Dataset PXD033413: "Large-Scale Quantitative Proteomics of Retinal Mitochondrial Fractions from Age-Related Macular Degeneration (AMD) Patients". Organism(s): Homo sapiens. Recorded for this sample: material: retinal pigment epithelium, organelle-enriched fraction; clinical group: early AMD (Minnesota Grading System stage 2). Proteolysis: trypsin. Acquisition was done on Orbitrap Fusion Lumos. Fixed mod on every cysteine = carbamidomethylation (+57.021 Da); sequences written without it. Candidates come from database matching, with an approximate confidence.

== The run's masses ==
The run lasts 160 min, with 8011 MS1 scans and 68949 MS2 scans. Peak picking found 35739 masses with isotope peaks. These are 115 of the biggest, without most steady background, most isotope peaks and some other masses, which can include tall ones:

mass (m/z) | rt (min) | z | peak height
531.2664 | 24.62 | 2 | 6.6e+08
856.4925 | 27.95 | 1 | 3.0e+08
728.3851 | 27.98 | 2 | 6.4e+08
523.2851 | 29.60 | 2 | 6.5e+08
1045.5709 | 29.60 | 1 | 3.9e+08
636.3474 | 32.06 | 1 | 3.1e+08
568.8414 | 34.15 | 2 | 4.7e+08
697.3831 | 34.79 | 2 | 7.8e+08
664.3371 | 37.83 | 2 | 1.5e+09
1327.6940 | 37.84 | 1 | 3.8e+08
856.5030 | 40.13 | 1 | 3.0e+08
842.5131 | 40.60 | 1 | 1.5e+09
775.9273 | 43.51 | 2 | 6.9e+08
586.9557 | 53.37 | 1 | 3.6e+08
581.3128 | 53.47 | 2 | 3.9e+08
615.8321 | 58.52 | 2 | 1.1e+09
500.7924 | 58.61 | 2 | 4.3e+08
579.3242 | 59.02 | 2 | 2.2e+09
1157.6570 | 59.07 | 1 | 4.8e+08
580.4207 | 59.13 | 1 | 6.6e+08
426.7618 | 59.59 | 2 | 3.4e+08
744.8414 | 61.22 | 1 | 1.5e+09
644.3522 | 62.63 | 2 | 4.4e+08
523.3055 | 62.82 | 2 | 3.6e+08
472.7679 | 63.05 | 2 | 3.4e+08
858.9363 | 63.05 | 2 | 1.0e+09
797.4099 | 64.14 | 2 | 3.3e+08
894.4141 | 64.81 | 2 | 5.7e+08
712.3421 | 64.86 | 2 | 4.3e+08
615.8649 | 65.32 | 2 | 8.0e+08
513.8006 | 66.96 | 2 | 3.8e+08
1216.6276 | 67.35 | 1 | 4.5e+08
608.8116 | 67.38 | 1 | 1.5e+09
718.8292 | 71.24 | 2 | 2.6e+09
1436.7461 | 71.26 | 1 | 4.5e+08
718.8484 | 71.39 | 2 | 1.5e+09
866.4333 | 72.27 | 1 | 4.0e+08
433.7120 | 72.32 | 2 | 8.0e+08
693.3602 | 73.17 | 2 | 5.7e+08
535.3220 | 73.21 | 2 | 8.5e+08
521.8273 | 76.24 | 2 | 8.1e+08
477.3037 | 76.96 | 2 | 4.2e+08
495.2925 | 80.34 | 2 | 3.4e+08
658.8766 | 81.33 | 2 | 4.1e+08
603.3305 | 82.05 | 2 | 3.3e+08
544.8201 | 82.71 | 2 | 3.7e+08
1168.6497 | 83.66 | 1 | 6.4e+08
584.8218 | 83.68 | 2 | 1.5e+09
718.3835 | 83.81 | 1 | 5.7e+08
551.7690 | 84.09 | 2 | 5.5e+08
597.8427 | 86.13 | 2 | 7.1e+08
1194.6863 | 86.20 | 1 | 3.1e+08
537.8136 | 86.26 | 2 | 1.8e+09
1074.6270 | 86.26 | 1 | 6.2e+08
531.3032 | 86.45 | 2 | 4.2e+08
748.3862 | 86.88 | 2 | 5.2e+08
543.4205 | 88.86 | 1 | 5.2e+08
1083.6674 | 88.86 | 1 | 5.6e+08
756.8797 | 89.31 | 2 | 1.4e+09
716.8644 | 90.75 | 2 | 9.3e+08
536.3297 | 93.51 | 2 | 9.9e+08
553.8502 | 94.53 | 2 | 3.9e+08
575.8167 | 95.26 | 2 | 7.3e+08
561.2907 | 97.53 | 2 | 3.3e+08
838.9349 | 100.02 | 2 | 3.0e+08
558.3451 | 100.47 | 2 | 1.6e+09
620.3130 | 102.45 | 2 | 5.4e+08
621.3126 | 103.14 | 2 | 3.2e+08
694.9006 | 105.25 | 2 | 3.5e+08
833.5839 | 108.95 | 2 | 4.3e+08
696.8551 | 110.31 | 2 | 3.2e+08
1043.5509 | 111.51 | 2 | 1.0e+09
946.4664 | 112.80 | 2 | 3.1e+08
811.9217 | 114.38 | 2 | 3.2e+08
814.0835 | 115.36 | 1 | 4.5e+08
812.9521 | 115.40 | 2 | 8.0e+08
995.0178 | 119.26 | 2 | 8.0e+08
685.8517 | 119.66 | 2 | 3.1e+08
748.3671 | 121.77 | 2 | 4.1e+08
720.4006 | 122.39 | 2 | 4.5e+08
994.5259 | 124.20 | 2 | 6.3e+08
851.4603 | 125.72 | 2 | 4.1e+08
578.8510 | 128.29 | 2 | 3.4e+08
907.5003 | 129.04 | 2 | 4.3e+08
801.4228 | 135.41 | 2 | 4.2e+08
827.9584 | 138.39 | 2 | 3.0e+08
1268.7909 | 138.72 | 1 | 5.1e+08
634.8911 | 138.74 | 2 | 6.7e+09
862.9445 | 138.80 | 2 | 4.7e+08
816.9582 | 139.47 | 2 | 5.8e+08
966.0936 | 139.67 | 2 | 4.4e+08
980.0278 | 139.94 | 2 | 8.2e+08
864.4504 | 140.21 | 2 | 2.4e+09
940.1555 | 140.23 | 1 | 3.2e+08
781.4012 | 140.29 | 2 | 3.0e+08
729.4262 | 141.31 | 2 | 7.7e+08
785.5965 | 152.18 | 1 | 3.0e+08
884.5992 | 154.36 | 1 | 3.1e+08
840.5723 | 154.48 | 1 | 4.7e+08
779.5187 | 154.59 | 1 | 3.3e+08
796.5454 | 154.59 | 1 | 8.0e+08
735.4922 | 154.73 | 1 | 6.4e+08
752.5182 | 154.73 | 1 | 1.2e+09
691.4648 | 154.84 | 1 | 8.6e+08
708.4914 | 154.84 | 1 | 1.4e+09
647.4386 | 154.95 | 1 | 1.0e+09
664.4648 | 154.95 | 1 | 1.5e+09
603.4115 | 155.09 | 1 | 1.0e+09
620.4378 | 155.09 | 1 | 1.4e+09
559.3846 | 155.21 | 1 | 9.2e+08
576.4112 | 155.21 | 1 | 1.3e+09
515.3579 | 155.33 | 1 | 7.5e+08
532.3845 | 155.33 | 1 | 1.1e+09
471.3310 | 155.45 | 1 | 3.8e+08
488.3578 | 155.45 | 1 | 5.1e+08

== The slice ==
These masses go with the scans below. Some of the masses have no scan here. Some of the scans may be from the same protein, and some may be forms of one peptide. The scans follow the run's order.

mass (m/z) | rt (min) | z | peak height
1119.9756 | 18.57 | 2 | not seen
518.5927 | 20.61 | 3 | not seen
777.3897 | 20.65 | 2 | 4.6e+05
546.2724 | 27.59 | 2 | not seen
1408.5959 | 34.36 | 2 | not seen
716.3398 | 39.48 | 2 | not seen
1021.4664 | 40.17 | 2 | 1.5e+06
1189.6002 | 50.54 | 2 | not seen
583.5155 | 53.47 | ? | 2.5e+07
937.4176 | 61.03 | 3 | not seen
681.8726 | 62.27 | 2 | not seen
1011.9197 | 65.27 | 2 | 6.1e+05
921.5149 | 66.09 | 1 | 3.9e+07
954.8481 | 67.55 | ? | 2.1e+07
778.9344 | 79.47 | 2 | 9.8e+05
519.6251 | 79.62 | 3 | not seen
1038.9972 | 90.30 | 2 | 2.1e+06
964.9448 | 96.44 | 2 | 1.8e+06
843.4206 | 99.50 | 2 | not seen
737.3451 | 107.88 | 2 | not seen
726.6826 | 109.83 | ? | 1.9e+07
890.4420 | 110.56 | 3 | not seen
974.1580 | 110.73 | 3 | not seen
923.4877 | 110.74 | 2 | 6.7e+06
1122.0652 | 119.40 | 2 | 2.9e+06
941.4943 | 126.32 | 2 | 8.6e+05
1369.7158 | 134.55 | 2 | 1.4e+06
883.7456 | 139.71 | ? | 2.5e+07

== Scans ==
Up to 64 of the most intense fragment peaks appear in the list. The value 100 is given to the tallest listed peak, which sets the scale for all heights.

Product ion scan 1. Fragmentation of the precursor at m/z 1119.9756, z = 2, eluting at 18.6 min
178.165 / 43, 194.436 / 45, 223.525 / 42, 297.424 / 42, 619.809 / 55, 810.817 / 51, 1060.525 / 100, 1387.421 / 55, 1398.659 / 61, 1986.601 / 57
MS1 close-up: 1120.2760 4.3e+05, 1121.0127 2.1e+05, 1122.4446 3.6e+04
Peaks accounted for: 1060.525 is y9
Rank 1: ETSSGEDQESEPKTESENQK (weak, 60%)
From: Rab effector MyRIP (MYRIP, Q8NFW9), if the peptide is right

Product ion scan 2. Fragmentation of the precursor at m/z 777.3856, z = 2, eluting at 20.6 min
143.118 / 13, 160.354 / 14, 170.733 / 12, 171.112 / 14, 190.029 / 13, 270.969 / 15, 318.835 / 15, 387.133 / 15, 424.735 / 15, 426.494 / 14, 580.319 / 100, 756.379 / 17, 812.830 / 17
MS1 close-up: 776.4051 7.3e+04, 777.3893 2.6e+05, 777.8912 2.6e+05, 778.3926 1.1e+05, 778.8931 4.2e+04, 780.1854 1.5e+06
Peaks accounted for: 171.112 is b2; 580.319 is b6; 143.118 is a2
Rank 1: GLSPQPAPDASDRSR (weak, 60%)
From: Probable G-protein coupled receptor 179 (GPR179, Q6PRD1), if the peptide is right

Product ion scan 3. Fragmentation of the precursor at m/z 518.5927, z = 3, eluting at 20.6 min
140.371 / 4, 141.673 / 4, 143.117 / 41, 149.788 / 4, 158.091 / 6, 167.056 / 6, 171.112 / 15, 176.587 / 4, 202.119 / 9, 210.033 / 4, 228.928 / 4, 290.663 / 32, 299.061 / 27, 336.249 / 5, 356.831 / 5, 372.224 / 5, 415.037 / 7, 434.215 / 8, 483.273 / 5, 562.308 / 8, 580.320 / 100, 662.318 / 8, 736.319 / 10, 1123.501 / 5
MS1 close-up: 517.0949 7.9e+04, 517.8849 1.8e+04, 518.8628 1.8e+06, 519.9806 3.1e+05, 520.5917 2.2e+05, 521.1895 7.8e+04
Peaks accounted for: 171.112 is b2; 580.320 is b6; 158.091 is y1-NH3; 562.308 is b6-H2O; 143.117 is a2
Rank 1: GLSPQPAPDASDRSR (weak, 60%)
From: Probable G-protein coupled receptor 179 (GPR179, Q6PRD1), if the peptide is right

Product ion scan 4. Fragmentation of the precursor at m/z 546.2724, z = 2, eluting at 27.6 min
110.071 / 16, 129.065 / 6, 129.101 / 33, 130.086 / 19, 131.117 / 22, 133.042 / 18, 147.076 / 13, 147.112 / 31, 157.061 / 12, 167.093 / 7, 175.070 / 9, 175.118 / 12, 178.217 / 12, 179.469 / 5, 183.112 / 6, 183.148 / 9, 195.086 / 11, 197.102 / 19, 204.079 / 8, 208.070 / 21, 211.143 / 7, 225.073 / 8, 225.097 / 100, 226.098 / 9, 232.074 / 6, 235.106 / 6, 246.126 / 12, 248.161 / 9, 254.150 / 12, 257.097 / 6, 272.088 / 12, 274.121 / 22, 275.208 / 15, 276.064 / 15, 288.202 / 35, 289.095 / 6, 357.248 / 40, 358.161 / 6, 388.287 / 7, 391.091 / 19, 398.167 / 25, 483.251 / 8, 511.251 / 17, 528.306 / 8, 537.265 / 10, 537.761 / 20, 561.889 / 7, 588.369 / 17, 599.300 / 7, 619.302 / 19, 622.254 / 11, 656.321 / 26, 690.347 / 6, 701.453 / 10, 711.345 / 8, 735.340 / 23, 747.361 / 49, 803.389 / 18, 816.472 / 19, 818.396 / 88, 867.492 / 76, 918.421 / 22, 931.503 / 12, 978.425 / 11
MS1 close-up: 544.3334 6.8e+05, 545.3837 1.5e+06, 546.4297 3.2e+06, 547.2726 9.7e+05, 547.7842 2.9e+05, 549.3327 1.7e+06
Peaks accounted for: 147.112 is y1; 275.208 is y2; 388.287 is y3; 588.369 is y5; 701.453 is y6; 816.472 is y7; 931.503 is y8; 276.064 is b2; 391.091 is b3; 129.101 is y1-H2O; 130.086 is y1-NH3; 133.042 is a1; 537.265 is precursor-H2O(2+); 537.761 is precursor-NH3(2+)
Rank 1: CDDLEALKK (very strong, 99%)
From: Integrin beta-1 (ITGB1, P05556)
Probable co-eluting peptide: LCAGASEDIR [z=2] - 175.118 is y1; 274.121 is b2; 288.202 is y2; 619.302 is y5; 747.361 is y7; 818.396 is y8; 978.425 is y9

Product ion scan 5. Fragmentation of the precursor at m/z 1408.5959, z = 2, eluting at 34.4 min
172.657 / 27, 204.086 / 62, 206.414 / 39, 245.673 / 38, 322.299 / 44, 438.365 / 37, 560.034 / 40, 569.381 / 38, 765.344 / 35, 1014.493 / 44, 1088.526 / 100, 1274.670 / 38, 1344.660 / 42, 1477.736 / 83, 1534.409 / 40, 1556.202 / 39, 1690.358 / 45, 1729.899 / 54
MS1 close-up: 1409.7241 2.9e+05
Peaks accounted for: 1088.526 is y10; 1477.736 is y13
Rank 1: CIPDDDEDSYEIFEPPESTVMATR (weak, 60%)
From: Coagulation factor V (F5, P12259), if the peptide is right

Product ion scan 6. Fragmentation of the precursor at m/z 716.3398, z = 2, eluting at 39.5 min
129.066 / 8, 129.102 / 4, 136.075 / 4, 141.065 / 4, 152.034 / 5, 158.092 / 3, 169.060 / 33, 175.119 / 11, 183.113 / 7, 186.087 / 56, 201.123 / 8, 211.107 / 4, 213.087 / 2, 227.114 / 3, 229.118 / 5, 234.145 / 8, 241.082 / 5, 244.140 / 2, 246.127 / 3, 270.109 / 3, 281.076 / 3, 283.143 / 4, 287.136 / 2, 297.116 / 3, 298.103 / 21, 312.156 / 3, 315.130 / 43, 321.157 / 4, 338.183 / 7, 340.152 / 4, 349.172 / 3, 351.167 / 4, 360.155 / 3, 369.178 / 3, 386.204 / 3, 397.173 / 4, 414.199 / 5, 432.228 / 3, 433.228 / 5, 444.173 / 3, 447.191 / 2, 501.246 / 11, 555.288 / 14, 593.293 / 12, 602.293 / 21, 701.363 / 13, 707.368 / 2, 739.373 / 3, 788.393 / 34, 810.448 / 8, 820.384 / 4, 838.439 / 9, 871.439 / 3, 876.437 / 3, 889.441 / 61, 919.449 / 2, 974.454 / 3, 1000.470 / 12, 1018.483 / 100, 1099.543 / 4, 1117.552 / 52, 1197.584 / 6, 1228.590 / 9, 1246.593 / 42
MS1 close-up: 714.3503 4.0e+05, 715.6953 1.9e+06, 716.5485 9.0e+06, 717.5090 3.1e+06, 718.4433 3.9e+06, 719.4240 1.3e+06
Peaks accounted for: 175.119 is y1; 338.183 is y2; 501.246 is y3; 602.293 is y4; 701.363 is y5; 788.393 is y6; 889.441 is y7; 1018.483 is y8; 1117.552 is y9; 1246.593 is y10; 186.087 is b2; 315.130 is b3; 414.199 is b4; 321.157 is y2-NH3; 871.439 is y7-H2O; 1000.470 is y8-H2O; 1099.543 is y9-H2O; 1228.590 is y10-H2O; 169.060 is b2-NH3; 297.116 is b3-H2O; 298.103 is b3-NH3; 397.173 is b4-NH3; 158.092 is a2; 287.136 is a3; 386.204 is a4; 183.113 is internal VT-H2O; 201.123 is internal VT; 211.107 is internal EV-H2O; 229.118 is internal EV; 136.075 is immonium Y
Rank 1: GQEVETSVTYYR (very strong, 99%)
From: Cytochrome b5 type B (CYB5B, O43169)

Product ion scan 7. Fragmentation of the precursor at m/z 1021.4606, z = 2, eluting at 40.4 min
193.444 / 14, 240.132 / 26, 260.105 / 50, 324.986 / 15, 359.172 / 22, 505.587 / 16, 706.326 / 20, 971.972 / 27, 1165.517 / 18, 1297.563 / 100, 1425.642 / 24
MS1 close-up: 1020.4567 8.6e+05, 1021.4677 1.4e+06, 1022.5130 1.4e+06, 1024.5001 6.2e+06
Peaks accounted for: 1297.563 is y12; 1425.642 is y13; 260.105 is b2; 359.172 is b3
Rank 1: MQVEEKPDVTYSDVGGCK (weak, 60%)
From: 26S proteasome regulatory subunit 7 (PSMC2, P35998), if the peptide is right

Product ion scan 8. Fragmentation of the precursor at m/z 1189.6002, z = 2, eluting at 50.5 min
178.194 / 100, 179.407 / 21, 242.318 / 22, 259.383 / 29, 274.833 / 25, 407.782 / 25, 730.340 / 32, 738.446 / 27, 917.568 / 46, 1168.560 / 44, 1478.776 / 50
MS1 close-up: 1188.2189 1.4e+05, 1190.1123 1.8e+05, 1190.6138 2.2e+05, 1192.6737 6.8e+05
Peaks accounted for: 917.568 is y8; 1478.776 is y13
Rank 1: VAPTVETSDPYADDPVRHPALK (weak, 60%)
From: Sulfite oxidase, mitochondrial (SUOX, P51687), if the peptide is right

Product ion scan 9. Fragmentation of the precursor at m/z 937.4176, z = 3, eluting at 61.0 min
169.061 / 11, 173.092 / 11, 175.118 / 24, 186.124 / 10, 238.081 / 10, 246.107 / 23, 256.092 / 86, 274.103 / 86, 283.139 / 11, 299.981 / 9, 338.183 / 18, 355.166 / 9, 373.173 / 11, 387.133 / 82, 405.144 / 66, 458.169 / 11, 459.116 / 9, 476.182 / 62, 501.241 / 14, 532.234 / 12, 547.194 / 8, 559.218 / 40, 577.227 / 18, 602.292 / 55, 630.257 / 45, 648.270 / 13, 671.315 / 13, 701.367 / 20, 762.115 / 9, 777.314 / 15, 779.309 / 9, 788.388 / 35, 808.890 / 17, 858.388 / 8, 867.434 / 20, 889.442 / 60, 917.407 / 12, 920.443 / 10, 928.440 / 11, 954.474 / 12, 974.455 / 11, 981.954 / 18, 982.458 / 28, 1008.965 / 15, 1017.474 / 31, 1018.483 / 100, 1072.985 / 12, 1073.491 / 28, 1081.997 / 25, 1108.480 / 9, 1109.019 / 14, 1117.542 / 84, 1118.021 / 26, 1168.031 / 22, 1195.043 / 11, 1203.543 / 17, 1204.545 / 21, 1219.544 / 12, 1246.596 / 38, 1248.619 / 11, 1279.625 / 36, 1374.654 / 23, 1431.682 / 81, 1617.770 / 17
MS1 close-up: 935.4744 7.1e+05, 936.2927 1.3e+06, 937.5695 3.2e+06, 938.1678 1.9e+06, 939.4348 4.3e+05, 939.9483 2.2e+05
Compared with scan 6, the neutral mass is about 1378.57 Da heavier. Recurring here: that scan's y3, y4, y5, y6, y7, y8, y9 and y10.
Peaks accounted for: 175.118 is y1; 338.183 is y2; 501.241 is y3; 602.292 is y4; 701.367 is y5; 788.388 is y6; 889.442 is y7; 1018.483 is y8; 1117.542 is y9; 1246.596 is y10; 1374.654 is y11; 1431.682 is y12; 808.890 is y14(2+); 981.954 is y18(2+); 1017.474 is y19(2+); 1081.997 is y20(2+); 1168.031 is y22(2+); 1203.543 is y23(2+); 274.103 is b3; 405.144 is b4; 476.182 is b5; 577.227 is b6; 648.270 is b7; 777.314 is b8; 1008.965 is y19-NH3(2+); 1072.985 is y20-H2O(2+); 1073.491 is y20-NH3(2+); 1109.019 is y21-NH3(2+); 1195.043 is y23-NH3(2+); 169.061 is b2-H2O; 256.092 is b3-H2O; 387.133 is b4-H2O; 458.169 is b5-H2O; 559.218 is b6-H2O; 630.257 is b7-H2O; 246.107 is a3; 173.092 is internal AT; 186.124 is internal GK; 373.173 is internal ATAE; 982.458 is y18(2+) 13C
Rank 1: (ac)-SGSMATAEASGSDGKGQEVETSVTYYR (very strong, 99%)
From: Cytochrome b5 type B (CYB5B, O43169)

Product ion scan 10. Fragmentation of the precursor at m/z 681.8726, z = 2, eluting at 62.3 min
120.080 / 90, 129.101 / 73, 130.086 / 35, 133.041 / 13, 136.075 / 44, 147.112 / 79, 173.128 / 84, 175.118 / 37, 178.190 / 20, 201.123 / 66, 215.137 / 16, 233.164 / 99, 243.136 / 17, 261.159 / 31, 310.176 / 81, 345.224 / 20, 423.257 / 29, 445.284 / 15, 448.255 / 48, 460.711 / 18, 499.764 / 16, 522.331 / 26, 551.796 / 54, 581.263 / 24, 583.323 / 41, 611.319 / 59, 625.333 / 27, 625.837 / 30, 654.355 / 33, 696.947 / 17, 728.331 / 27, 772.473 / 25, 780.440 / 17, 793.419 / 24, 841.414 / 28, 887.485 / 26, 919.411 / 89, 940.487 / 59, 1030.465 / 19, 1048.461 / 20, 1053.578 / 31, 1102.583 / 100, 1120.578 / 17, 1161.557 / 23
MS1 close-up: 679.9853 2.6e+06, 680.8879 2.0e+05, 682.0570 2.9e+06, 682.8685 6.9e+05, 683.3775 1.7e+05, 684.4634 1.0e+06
Peaks accounted for: 147.112 is y1; 310.176 is y2; 423.257 is y3; 522.331 is y4; 772.473 is y6; 887.485 is y7; 1102.583 is y9; 551.796 is y9(2+); 625.333 is y10(2+); 261.159 is b2; 728.331 is b6; 841.414 is b7; 940.487 is b8; 1053.578 is b9; 129.101 is y1-H2O; 130.086 is y1-NH3; 499.764 is y8-NH3(2+); 233.164 is a2; 120.080 is immonium F; 136.075 is immonium Y; 625.837 is y10(2+) 13C
Rank 1: LFSQDHLVIYK (very strong, 99%)
From: ADP-ribose pyrophosphatase, mitochondrial (NUDT9, Q9BW91)

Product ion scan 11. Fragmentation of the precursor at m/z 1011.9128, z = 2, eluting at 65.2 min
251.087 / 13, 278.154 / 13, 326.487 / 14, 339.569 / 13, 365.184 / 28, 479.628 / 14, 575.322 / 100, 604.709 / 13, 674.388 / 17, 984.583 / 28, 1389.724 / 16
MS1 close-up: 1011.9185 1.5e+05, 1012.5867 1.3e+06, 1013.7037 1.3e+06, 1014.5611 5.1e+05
Peaks accounted for: 278.154 is y2; 365.184 is y3; 575.322 is y5; 674.388 is y6
Rank 1: WDSDNDEENEDVPISMK (strong, 90%)
From: DmX-like protein 1 (DMXL1, Q9Y485)

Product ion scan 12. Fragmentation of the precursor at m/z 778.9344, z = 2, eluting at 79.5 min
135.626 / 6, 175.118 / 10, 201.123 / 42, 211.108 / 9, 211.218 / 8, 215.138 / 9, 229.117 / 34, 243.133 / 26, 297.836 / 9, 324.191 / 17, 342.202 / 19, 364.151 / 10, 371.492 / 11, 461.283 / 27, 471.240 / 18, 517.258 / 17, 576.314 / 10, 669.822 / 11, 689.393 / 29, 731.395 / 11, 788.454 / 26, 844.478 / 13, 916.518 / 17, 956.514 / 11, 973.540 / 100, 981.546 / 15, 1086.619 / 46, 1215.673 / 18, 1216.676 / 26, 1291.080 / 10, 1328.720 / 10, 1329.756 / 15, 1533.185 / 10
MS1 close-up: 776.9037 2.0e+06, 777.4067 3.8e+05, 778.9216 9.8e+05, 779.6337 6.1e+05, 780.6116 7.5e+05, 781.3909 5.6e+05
Peaks accounted for: 175.118 is y1; 461.283 is y4; 576.314 is y5; 689.393 is y6; 788.454 is y7; 916.518 is y8; 973.540 is y9; 1086.619 is y10; 1215.673 is y11; 229.117 is b2; 342.202 is b3; 471.240 is b4; 981.546 is b9; 956.514 is y9-NH3; 211.108 is b2-H2O; 324.191 is b3-H2O; 201.123 is a2; 215.138 is internal LE-CO; 243.133 is internal LE; 1216.676 is y11 13C
Rank 1: EVLELGQVLDTGKR (very strong, 99%)
From: Protein canopy homolog 4 (CNPY4, Q8N129)

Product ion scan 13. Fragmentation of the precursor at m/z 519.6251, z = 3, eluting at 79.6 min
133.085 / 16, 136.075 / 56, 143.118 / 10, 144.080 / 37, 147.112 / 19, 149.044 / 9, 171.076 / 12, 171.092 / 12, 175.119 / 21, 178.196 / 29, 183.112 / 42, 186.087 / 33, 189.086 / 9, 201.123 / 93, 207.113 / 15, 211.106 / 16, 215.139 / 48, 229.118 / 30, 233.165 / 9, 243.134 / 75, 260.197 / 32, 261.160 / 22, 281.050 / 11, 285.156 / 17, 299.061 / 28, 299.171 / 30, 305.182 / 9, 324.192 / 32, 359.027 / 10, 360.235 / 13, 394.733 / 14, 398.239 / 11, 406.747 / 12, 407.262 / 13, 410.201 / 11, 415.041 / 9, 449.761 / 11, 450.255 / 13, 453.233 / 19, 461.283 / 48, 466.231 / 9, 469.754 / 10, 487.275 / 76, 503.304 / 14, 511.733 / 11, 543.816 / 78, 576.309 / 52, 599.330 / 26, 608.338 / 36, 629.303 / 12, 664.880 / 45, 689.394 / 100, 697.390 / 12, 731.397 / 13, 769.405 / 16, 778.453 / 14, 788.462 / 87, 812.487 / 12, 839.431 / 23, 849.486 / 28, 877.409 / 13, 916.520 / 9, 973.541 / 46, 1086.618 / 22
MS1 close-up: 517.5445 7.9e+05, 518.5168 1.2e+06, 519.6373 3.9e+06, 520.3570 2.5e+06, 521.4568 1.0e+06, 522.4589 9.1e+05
The same neutral mass as scan 12, in a different charge state and at about the same time. Shared peaks include scan 12's y1, y4, y5, y6, y7, y8, y9 and y10.
Peaks accounted for: 175.119 is y1; 360.235 is y3; 461.283 is y4; 576.309 is y5; 689.394 is y6; 788.462 is y7; 394.733 is y7(2+); 916.520 is y8; 973.541 is y9; 487.275 is y9(2+); 1086.618 is y10; 543.816 is y10(2+); 608.338 is y11(2+); 664.880 is y12(2+); 229.118 is b2; 769.405 is b7; 449.761 is y8-H2O(2+); 450.255 is y8-NH3(2+); 599.330 is y11-H2O(2+); 211.106 is b2-H2O; 324.192 is b3-H2O; 453.233 is b4-H2O; 201.123 is a2; 186.087 is internal GQ; 215.139 is internal LE-CO; 243.134 is internal LE; 285.156 is internal GQV; 299.171 is internal LGQ; 398.239 is internal LGQV
Rank 1: EVLELGQVLDTGKR (very strong, 99%)
From: Protein canopy homolog 4 (CNPY4, Q8N129)

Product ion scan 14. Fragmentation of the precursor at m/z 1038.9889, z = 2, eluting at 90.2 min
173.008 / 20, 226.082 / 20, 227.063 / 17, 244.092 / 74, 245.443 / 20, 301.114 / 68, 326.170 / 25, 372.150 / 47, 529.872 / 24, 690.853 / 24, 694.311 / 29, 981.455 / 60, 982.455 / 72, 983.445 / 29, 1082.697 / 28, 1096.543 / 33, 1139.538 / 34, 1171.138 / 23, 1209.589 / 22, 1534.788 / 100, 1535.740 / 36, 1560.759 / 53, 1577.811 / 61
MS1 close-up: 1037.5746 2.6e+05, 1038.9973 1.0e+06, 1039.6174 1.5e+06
Peaks accounted for: 694.311 is y6; 981.455 is y9; 244.092 is b2; 301.114 is b3; 372.150 is b4; 226.082 is b2-H2O; 326.170 is internal PDL; 982.455 is y9 13C
Rank 1: NEGAEPDLIRSSLMSEEAK via the M+1 peak (moderate, 65%)
From: Syntaxin-8 (STX8, Q9UNK0), if the peptide is right

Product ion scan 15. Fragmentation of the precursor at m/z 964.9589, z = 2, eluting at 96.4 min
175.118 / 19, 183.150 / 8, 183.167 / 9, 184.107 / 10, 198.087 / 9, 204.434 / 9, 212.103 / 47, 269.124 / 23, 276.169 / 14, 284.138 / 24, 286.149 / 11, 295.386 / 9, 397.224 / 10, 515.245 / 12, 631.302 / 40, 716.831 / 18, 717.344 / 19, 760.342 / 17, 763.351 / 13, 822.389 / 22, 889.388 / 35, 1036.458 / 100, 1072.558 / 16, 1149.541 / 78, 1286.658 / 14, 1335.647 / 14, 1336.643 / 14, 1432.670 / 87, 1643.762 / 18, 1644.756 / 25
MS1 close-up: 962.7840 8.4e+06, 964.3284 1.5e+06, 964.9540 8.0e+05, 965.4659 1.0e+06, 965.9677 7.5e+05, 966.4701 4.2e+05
Peaks accounted for: 175.118 is y1; 276.169 is y2; 631.302 is y5; 760.342 is y6; 889.388 is y7; 1036.458 is y8; 1149.541 is y9; 1432.670 is y11; 716.831 is y11(2+); 1644.756 is y13; 763.351 is b7-NH3; 284.138 is internal PW; 397.224 is internal PWL
Rank 1: RGAPN(deam)PWLFEEPEETR (strong, 90%)
From: Syntaxin-8 (STX8, Q9UNK0)

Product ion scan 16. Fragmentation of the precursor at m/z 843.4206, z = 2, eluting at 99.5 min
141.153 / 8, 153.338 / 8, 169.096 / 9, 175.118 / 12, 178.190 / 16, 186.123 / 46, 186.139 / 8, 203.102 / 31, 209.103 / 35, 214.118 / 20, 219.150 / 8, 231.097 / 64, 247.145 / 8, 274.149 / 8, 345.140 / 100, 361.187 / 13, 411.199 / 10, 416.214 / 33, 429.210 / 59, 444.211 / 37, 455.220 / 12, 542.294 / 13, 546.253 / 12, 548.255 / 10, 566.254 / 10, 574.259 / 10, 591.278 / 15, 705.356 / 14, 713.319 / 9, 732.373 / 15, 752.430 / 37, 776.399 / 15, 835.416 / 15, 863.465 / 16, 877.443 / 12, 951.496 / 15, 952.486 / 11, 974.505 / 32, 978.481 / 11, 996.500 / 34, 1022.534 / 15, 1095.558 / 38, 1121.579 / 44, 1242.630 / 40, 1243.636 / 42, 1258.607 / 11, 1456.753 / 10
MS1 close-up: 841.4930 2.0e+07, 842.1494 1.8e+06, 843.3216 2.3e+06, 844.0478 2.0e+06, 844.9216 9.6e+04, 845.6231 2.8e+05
Peaks accounted for: 429.210 is y4; 542.294 is y5; 752.430 is y7; 996.500 is y9; 1095.558 is y10; 1242.630 is y11; 231.097 is b2; 345.140 is b3; 444.211 is b4; 591.278 is b5; 411.199 is y4-H2O; 863.465 is y8-H2O; 978.481 is y9-H2O; 203.102 is a2; 416.214 is a4; 186.123 is internal NV-CO; 209.103 is internal HA; 214.118 is internal NV; 219.150 is internal VF-CO; 247.145 is internal VF; 361.187 is internal NVF; 1243.636 is y11 13C
Rank 1: TENVFVDEPLIHATT (very strong, 99%)
From: Kinectin (KTN1, Q86UP2)

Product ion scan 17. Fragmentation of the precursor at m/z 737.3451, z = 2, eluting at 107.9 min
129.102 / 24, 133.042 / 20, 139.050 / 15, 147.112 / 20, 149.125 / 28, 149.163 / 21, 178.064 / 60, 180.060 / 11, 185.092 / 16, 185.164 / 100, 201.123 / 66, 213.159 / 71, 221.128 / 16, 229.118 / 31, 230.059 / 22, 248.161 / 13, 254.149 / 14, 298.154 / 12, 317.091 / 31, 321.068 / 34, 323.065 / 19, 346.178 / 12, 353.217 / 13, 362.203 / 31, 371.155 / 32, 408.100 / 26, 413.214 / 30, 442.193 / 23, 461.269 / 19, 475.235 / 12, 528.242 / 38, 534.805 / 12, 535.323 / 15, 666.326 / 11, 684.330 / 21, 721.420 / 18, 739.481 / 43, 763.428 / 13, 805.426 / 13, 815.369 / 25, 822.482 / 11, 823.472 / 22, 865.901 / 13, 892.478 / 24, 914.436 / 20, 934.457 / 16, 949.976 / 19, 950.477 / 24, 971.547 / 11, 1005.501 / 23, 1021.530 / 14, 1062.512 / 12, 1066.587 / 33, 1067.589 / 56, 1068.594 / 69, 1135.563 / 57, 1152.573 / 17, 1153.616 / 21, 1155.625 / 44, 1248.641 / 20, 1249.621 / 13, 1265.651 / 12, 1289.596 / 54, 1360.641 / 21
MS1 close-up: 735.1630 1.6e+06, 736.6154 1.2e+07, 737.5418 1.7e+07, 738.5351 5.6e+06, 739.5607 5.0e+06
Peaks accounted for: 147.112 is y1; 248.161 is y2; 362.203 is y3; 461.269 is y4; 721.420 is y6; 822.482 is y7; 1066.587 is y9; 1153.616 is y10; 321.068 is b2; 408.100 is b3; 129.102 is y1-H2O; 133.042 is a1
Rank 1: CCSPFTFLVNTK (strong, 90%)
From: Rab effector MyRIP (MYRIP, Q8NFW9)

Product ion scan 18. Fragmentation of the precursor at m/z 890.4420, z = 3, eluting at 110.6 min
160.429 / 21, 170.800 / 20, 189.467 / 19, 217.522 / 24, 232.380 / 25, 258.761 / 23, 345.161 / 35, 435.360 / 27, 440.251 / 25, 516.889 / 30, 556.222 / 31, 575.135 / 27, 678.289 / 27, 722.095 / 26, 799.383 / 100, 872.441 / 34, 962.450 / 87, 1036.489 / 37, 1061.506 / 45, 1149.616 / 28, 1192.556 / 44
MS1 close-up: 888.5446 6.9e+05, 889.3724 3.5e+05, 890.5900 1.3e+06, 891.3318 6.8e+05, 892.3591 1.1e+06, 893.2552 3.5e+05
Peaks accounted for: 799.383 is y7; 962.450 is y8; 1061.506 is y9; 1192.556 is y10; 556.222 is internal PEEAE
Rank 1: LGKDPNTYFIVGTAMVYPEEAEPK (weak, 60%)
From: DNA damage-binding protein 1 (DDB1, Q16531), if the peptide is right

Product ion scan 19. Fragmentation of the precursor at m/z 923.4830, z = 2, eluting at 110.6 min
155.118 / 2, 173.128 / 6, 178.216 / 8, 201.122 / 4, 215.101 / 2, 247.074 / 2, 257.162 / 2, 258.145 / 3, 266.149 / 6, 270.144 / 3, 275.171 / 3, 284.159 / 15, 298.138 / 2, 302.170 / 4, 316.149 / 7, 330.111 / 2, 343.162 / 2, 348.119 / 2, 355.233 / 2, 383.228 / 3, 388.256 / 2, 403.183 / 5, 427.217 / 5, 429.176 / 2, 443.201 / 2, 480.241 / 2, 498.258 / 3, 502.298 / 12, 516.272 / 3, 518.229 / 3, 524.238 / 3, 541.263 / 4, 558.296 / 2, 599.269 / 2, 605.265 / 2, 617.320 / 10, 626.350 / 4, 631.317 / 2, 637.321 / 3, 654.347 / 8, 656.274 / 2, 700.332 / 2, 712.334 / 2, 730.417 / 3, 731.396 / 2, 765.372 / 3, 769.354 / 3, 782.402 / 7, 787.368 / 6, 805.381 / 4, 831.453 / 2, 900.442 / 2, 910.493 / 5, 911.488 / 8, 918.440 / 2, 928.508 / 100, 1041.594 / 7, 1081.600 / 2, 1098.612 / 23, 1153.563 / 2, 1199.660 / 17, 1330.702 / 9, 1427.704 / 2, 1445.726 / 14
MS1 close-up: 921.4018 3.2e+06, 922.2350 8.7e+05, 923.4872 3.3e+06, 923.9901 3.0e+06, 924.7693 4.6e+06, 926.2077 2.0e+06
Peaks accounted for: 275.171 is y2; 388.256 is y3; 502.298 is y4; 617.320 is y5; 730.417 is y6; 831.453 is y7; 928.508 is y8; 1041.594 is y9; 1098.612 is y10; 1199.660 is y11; 1330.702 is y12; 1445.726 is y13; 201.122 is b2; 302.170 is b3; 516.272 is b5; 805.381 is b8; 257.162 is y2-H2O; 258.145 is y2-NH3; 910.493 is y8-H2O; 911.488 is y8-NH3; 1081.600 is y10-NH3; 1427.704 is y13-H2O; 284.159 is b3-H2O; 383.228 is b4-H2O; 498.258 is b5-H2O; 787.368 is b8-H2O; 900.442 is b9-H2O; 173.128 is a2; 215.101 is internal VD; 247.074 is internal DM; 298.138 is internal TVD-H2O; 316.149 is internal TVD; 330.111 is internal DMT-H2O; 343.162 is internal LDN; 348.119 is internal DMT; 403.183 is internal STVD; 427.217 is internal PTLD; 541.263 is internal PTLDN; 654.347 is internal PTLDNL
Rank 1: LSTVDMTGIPTLDNLQK (very strong, 99%)
From: Phosphatidylglycerophosphatase and protein-tyrosine phosphatase 1 (PTPMT1, Q8WUK0)

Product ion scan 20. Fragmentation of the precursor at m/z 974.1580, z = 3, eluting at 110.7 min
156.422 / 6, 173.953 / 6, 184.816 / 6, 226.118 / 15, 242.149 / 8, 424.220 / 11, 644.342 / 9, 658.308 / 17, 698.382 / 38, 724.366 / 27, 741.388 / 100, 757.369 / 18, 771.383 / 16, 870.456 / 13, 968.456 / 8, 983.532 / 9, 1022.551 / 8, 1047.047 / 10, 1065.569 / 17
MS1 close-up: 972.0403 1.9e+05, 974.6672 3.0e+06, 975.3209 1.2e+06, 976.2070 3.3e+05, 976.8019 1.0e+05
Peaks accounted for: 644.342 is y5; 741.388 is y6; 1065.569 is y9; 757.369 is b7; 870.456 is b8; 983.532 is b9; 724.366 is y6-NH3; 226.118 is internal PQ; 242.149 is internal IAG
Rank 1: VINATEELIAGSTGPWESPQVPPDR(cit)QK (weak, 60%)
From: Rab effector MyRIP (MYRIP, Q8NFW9), if the peptide is right

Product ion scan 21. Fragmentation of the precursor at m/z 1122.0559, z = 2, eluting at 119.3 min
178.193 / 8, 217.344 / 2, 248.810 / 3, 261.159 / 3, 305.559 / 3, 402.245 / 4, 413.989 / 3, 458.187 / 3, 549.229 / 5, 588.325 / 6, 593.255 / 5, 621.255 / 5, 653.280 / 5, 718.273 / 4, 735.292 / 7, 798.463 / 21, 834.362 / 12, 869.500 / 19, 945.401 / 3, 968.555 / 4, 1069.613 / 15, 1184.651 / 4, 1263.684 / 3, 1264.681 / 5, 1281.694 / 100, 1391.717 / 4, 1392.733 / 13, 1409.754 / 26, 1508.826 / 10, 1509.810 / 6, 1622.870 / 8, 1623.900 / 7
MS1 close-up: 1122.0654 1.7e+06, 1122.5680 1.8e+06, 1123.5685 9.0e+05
Peaks accounted for: 402.245 is y3; 588.325 is y4; 798.463 is y6; 869.500 is y7; 968.555 is y8; 1069.613 is y9; 1184.651 is y10; 1281.694 is y11; 1409.754 is y12; 1508.826 is y13; 1622.870 is y14; 458.187 is b5; 621.255 is b6; 735.292 is b7; 834.362 is b8; 1263.684 is y11-H2O; 1264.681 is y11-NH3; 1392.733 is y12-NH3; 718.273 is b7-NH3; 945.401 is b9-NH3; 593.255 is a6
Rank 1: AVDDGYNVQPDTVAPIWNLR (very strong, 99%)
From: Sulfite oxidase, mitochondrial (SUOX, P51687)

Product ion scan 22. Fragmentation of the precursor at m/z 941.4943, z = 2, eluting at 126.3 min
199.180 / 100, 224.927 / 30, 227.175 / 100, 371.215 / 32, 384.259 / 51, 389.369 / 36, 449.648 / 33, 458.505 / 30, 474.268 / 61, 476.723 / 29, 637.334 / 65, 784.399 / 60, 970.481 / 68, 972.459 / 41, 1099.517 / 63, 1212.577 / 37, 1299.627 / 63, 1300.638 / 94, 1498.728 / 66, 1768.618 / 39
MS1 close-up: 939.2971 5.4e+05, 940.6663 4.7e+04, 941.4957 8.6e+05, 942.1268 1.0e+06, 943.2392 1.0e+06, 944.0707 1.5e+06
Peaks accounted for: 474.268 is y4; 637.334 is y5; 784.399 is y6; 970.481 is y7; 1099.517 is y8; 1299.627 is y10; 227.175 is b2; 199.180 is a2; 1300.638 is y10 13C
Rank 1: LLRAQ(deam)SLEWFYNNVK (strong, 90%)
From: Rab effector MyRIP (MYRIP, Q8NFW9)

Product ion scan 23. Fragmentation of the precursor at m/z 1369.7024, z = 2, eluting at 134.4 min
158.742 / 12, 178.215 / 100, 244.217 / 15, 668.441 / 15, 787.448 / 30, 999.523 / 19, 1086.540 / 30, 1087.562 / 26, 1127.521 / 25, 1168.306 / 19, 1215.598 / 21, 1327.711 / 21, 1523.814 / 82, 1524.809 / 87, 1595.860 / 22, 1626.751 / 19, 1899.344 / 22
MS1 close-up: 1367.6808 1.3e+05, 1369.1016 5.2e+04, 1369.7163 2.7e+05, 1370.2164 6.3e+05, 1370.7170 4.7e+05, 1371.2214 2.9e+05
Peaks accounted for: 787.448 is y7; 999.523 is y9; 1086.540 is y10; 1327.711 is y12; 1523.814 is y14; 1215.598 is b11; 1524.809 is b14; 1127.521 is b10-NH3
Rank 1: SVDR(cit)LDETNLAPVLQSPDGNWVALK (moderate, 70%) or SVDRLDETN(deam)LAPVLQSPDGNWVALK (very weak, 15%)
The fragments leave the site open.
From: Rab effector MyRIP (MYRIP, Q8NFW9)

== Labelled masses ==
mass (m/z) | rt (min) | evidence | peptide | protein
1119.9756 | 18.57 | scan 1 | ETSSGEDQESEPKTESENQK (uncertain) | MYRIP, if the peptide is right
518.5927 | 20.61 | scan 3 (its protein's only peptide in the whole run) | GLSPQPAPDASDRSR (uncertain) | GPR179, if the peptide is right (rests on one peptide)
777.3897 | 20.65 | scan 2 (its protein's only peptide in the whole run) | GLSPQPAPDASDRSR (uncertain) | GPR179, if the peptide is right (rests on one peptide)
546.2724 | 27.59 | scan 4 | CDDLEALKK | ITGB1
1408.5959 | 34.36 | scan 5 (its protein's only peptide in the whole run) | CIPDDDEDSYEIFEPPESTVMATR (uncertain) | F5, if the peptide is right (rests on one peptide)
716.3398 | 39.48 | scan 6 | GQEVETSVTYYR | CYB5B
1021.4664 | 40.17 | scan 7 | MQVEEKPDVTYSDVGGCK (uncertain) | PSMC2, if the peptide is right
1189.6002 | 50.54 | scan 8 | VAPTVETSDPYADDPVRHPALK (uncertain) | SUOX, if the peptide is right
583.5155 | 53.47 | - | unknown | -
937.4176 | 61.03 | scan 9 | (ac)-SGSMATAEASGSDGKGQEVETSVTYYR | CYB5B
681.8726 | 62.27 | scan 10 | LFSQDHLVIYK | NUDT9
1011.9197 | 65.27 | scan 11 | WDSDNDEENEDVPISMK | DMXL1
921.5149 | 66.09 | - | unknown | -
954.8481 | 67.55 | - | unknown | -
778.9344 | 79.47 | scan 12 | EVLELGQVLDTGKR | CNPY4
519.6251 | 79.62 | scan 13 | EVLELGQVLDTGKR | CNPY4
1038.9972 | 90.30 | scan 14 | NEGAEPDLIRSSLMSEEAK via the M+1 peak (uncertain) | STX8, if the peptide is right
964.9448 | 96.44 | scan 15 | RGAPN(deam)PWLFEEPEETR | STX8
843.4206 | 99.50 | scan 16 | TENVFVDEPLIHATT | KTN1
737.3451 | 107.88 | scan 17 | CCSPFTFLVNTK | MYRIP
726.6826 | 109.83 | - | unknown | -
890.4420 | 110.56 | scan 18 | LGKDPNTYFIVGTAMVYPEEAEPK (uncertain) | DDB1, if the peptide is right
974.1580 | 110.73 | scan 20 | VINATEELIAGSTGPWESPQVPPDR(cit)QK (uncertain) | MYRIP, if the peptide is right
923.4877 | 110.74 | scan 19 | LSTVDMTGIPTLDNLQK | PTPMT1
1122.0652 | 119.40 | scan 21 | AVDDGYNVQPDTVAPIWNLR | SUOX
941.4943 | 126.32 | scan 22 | LLRAQ(deam)SLEWFYNNVK | MYRIP
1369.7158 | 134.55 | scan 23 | SVDR(cit)LDETNLAPVLQSPDGNWVALK (site uncertain) | MYRIP
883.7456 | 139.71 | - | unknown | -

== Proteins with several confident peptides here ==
- Scans 6 and 9: 2 peptides of Cytochrome b5 type B (CYB5B, O43169). These scans cover residues 2-28 of its 150 residues.
- Scans 17, 22 and 23: 3 peptides of Rab effector MyRIP (MYRIP, Q8NFW9). These scans cover residues 67-78, 112-126 and 335-359 of its 859 residues. Scans 1 and 20 may belong here too.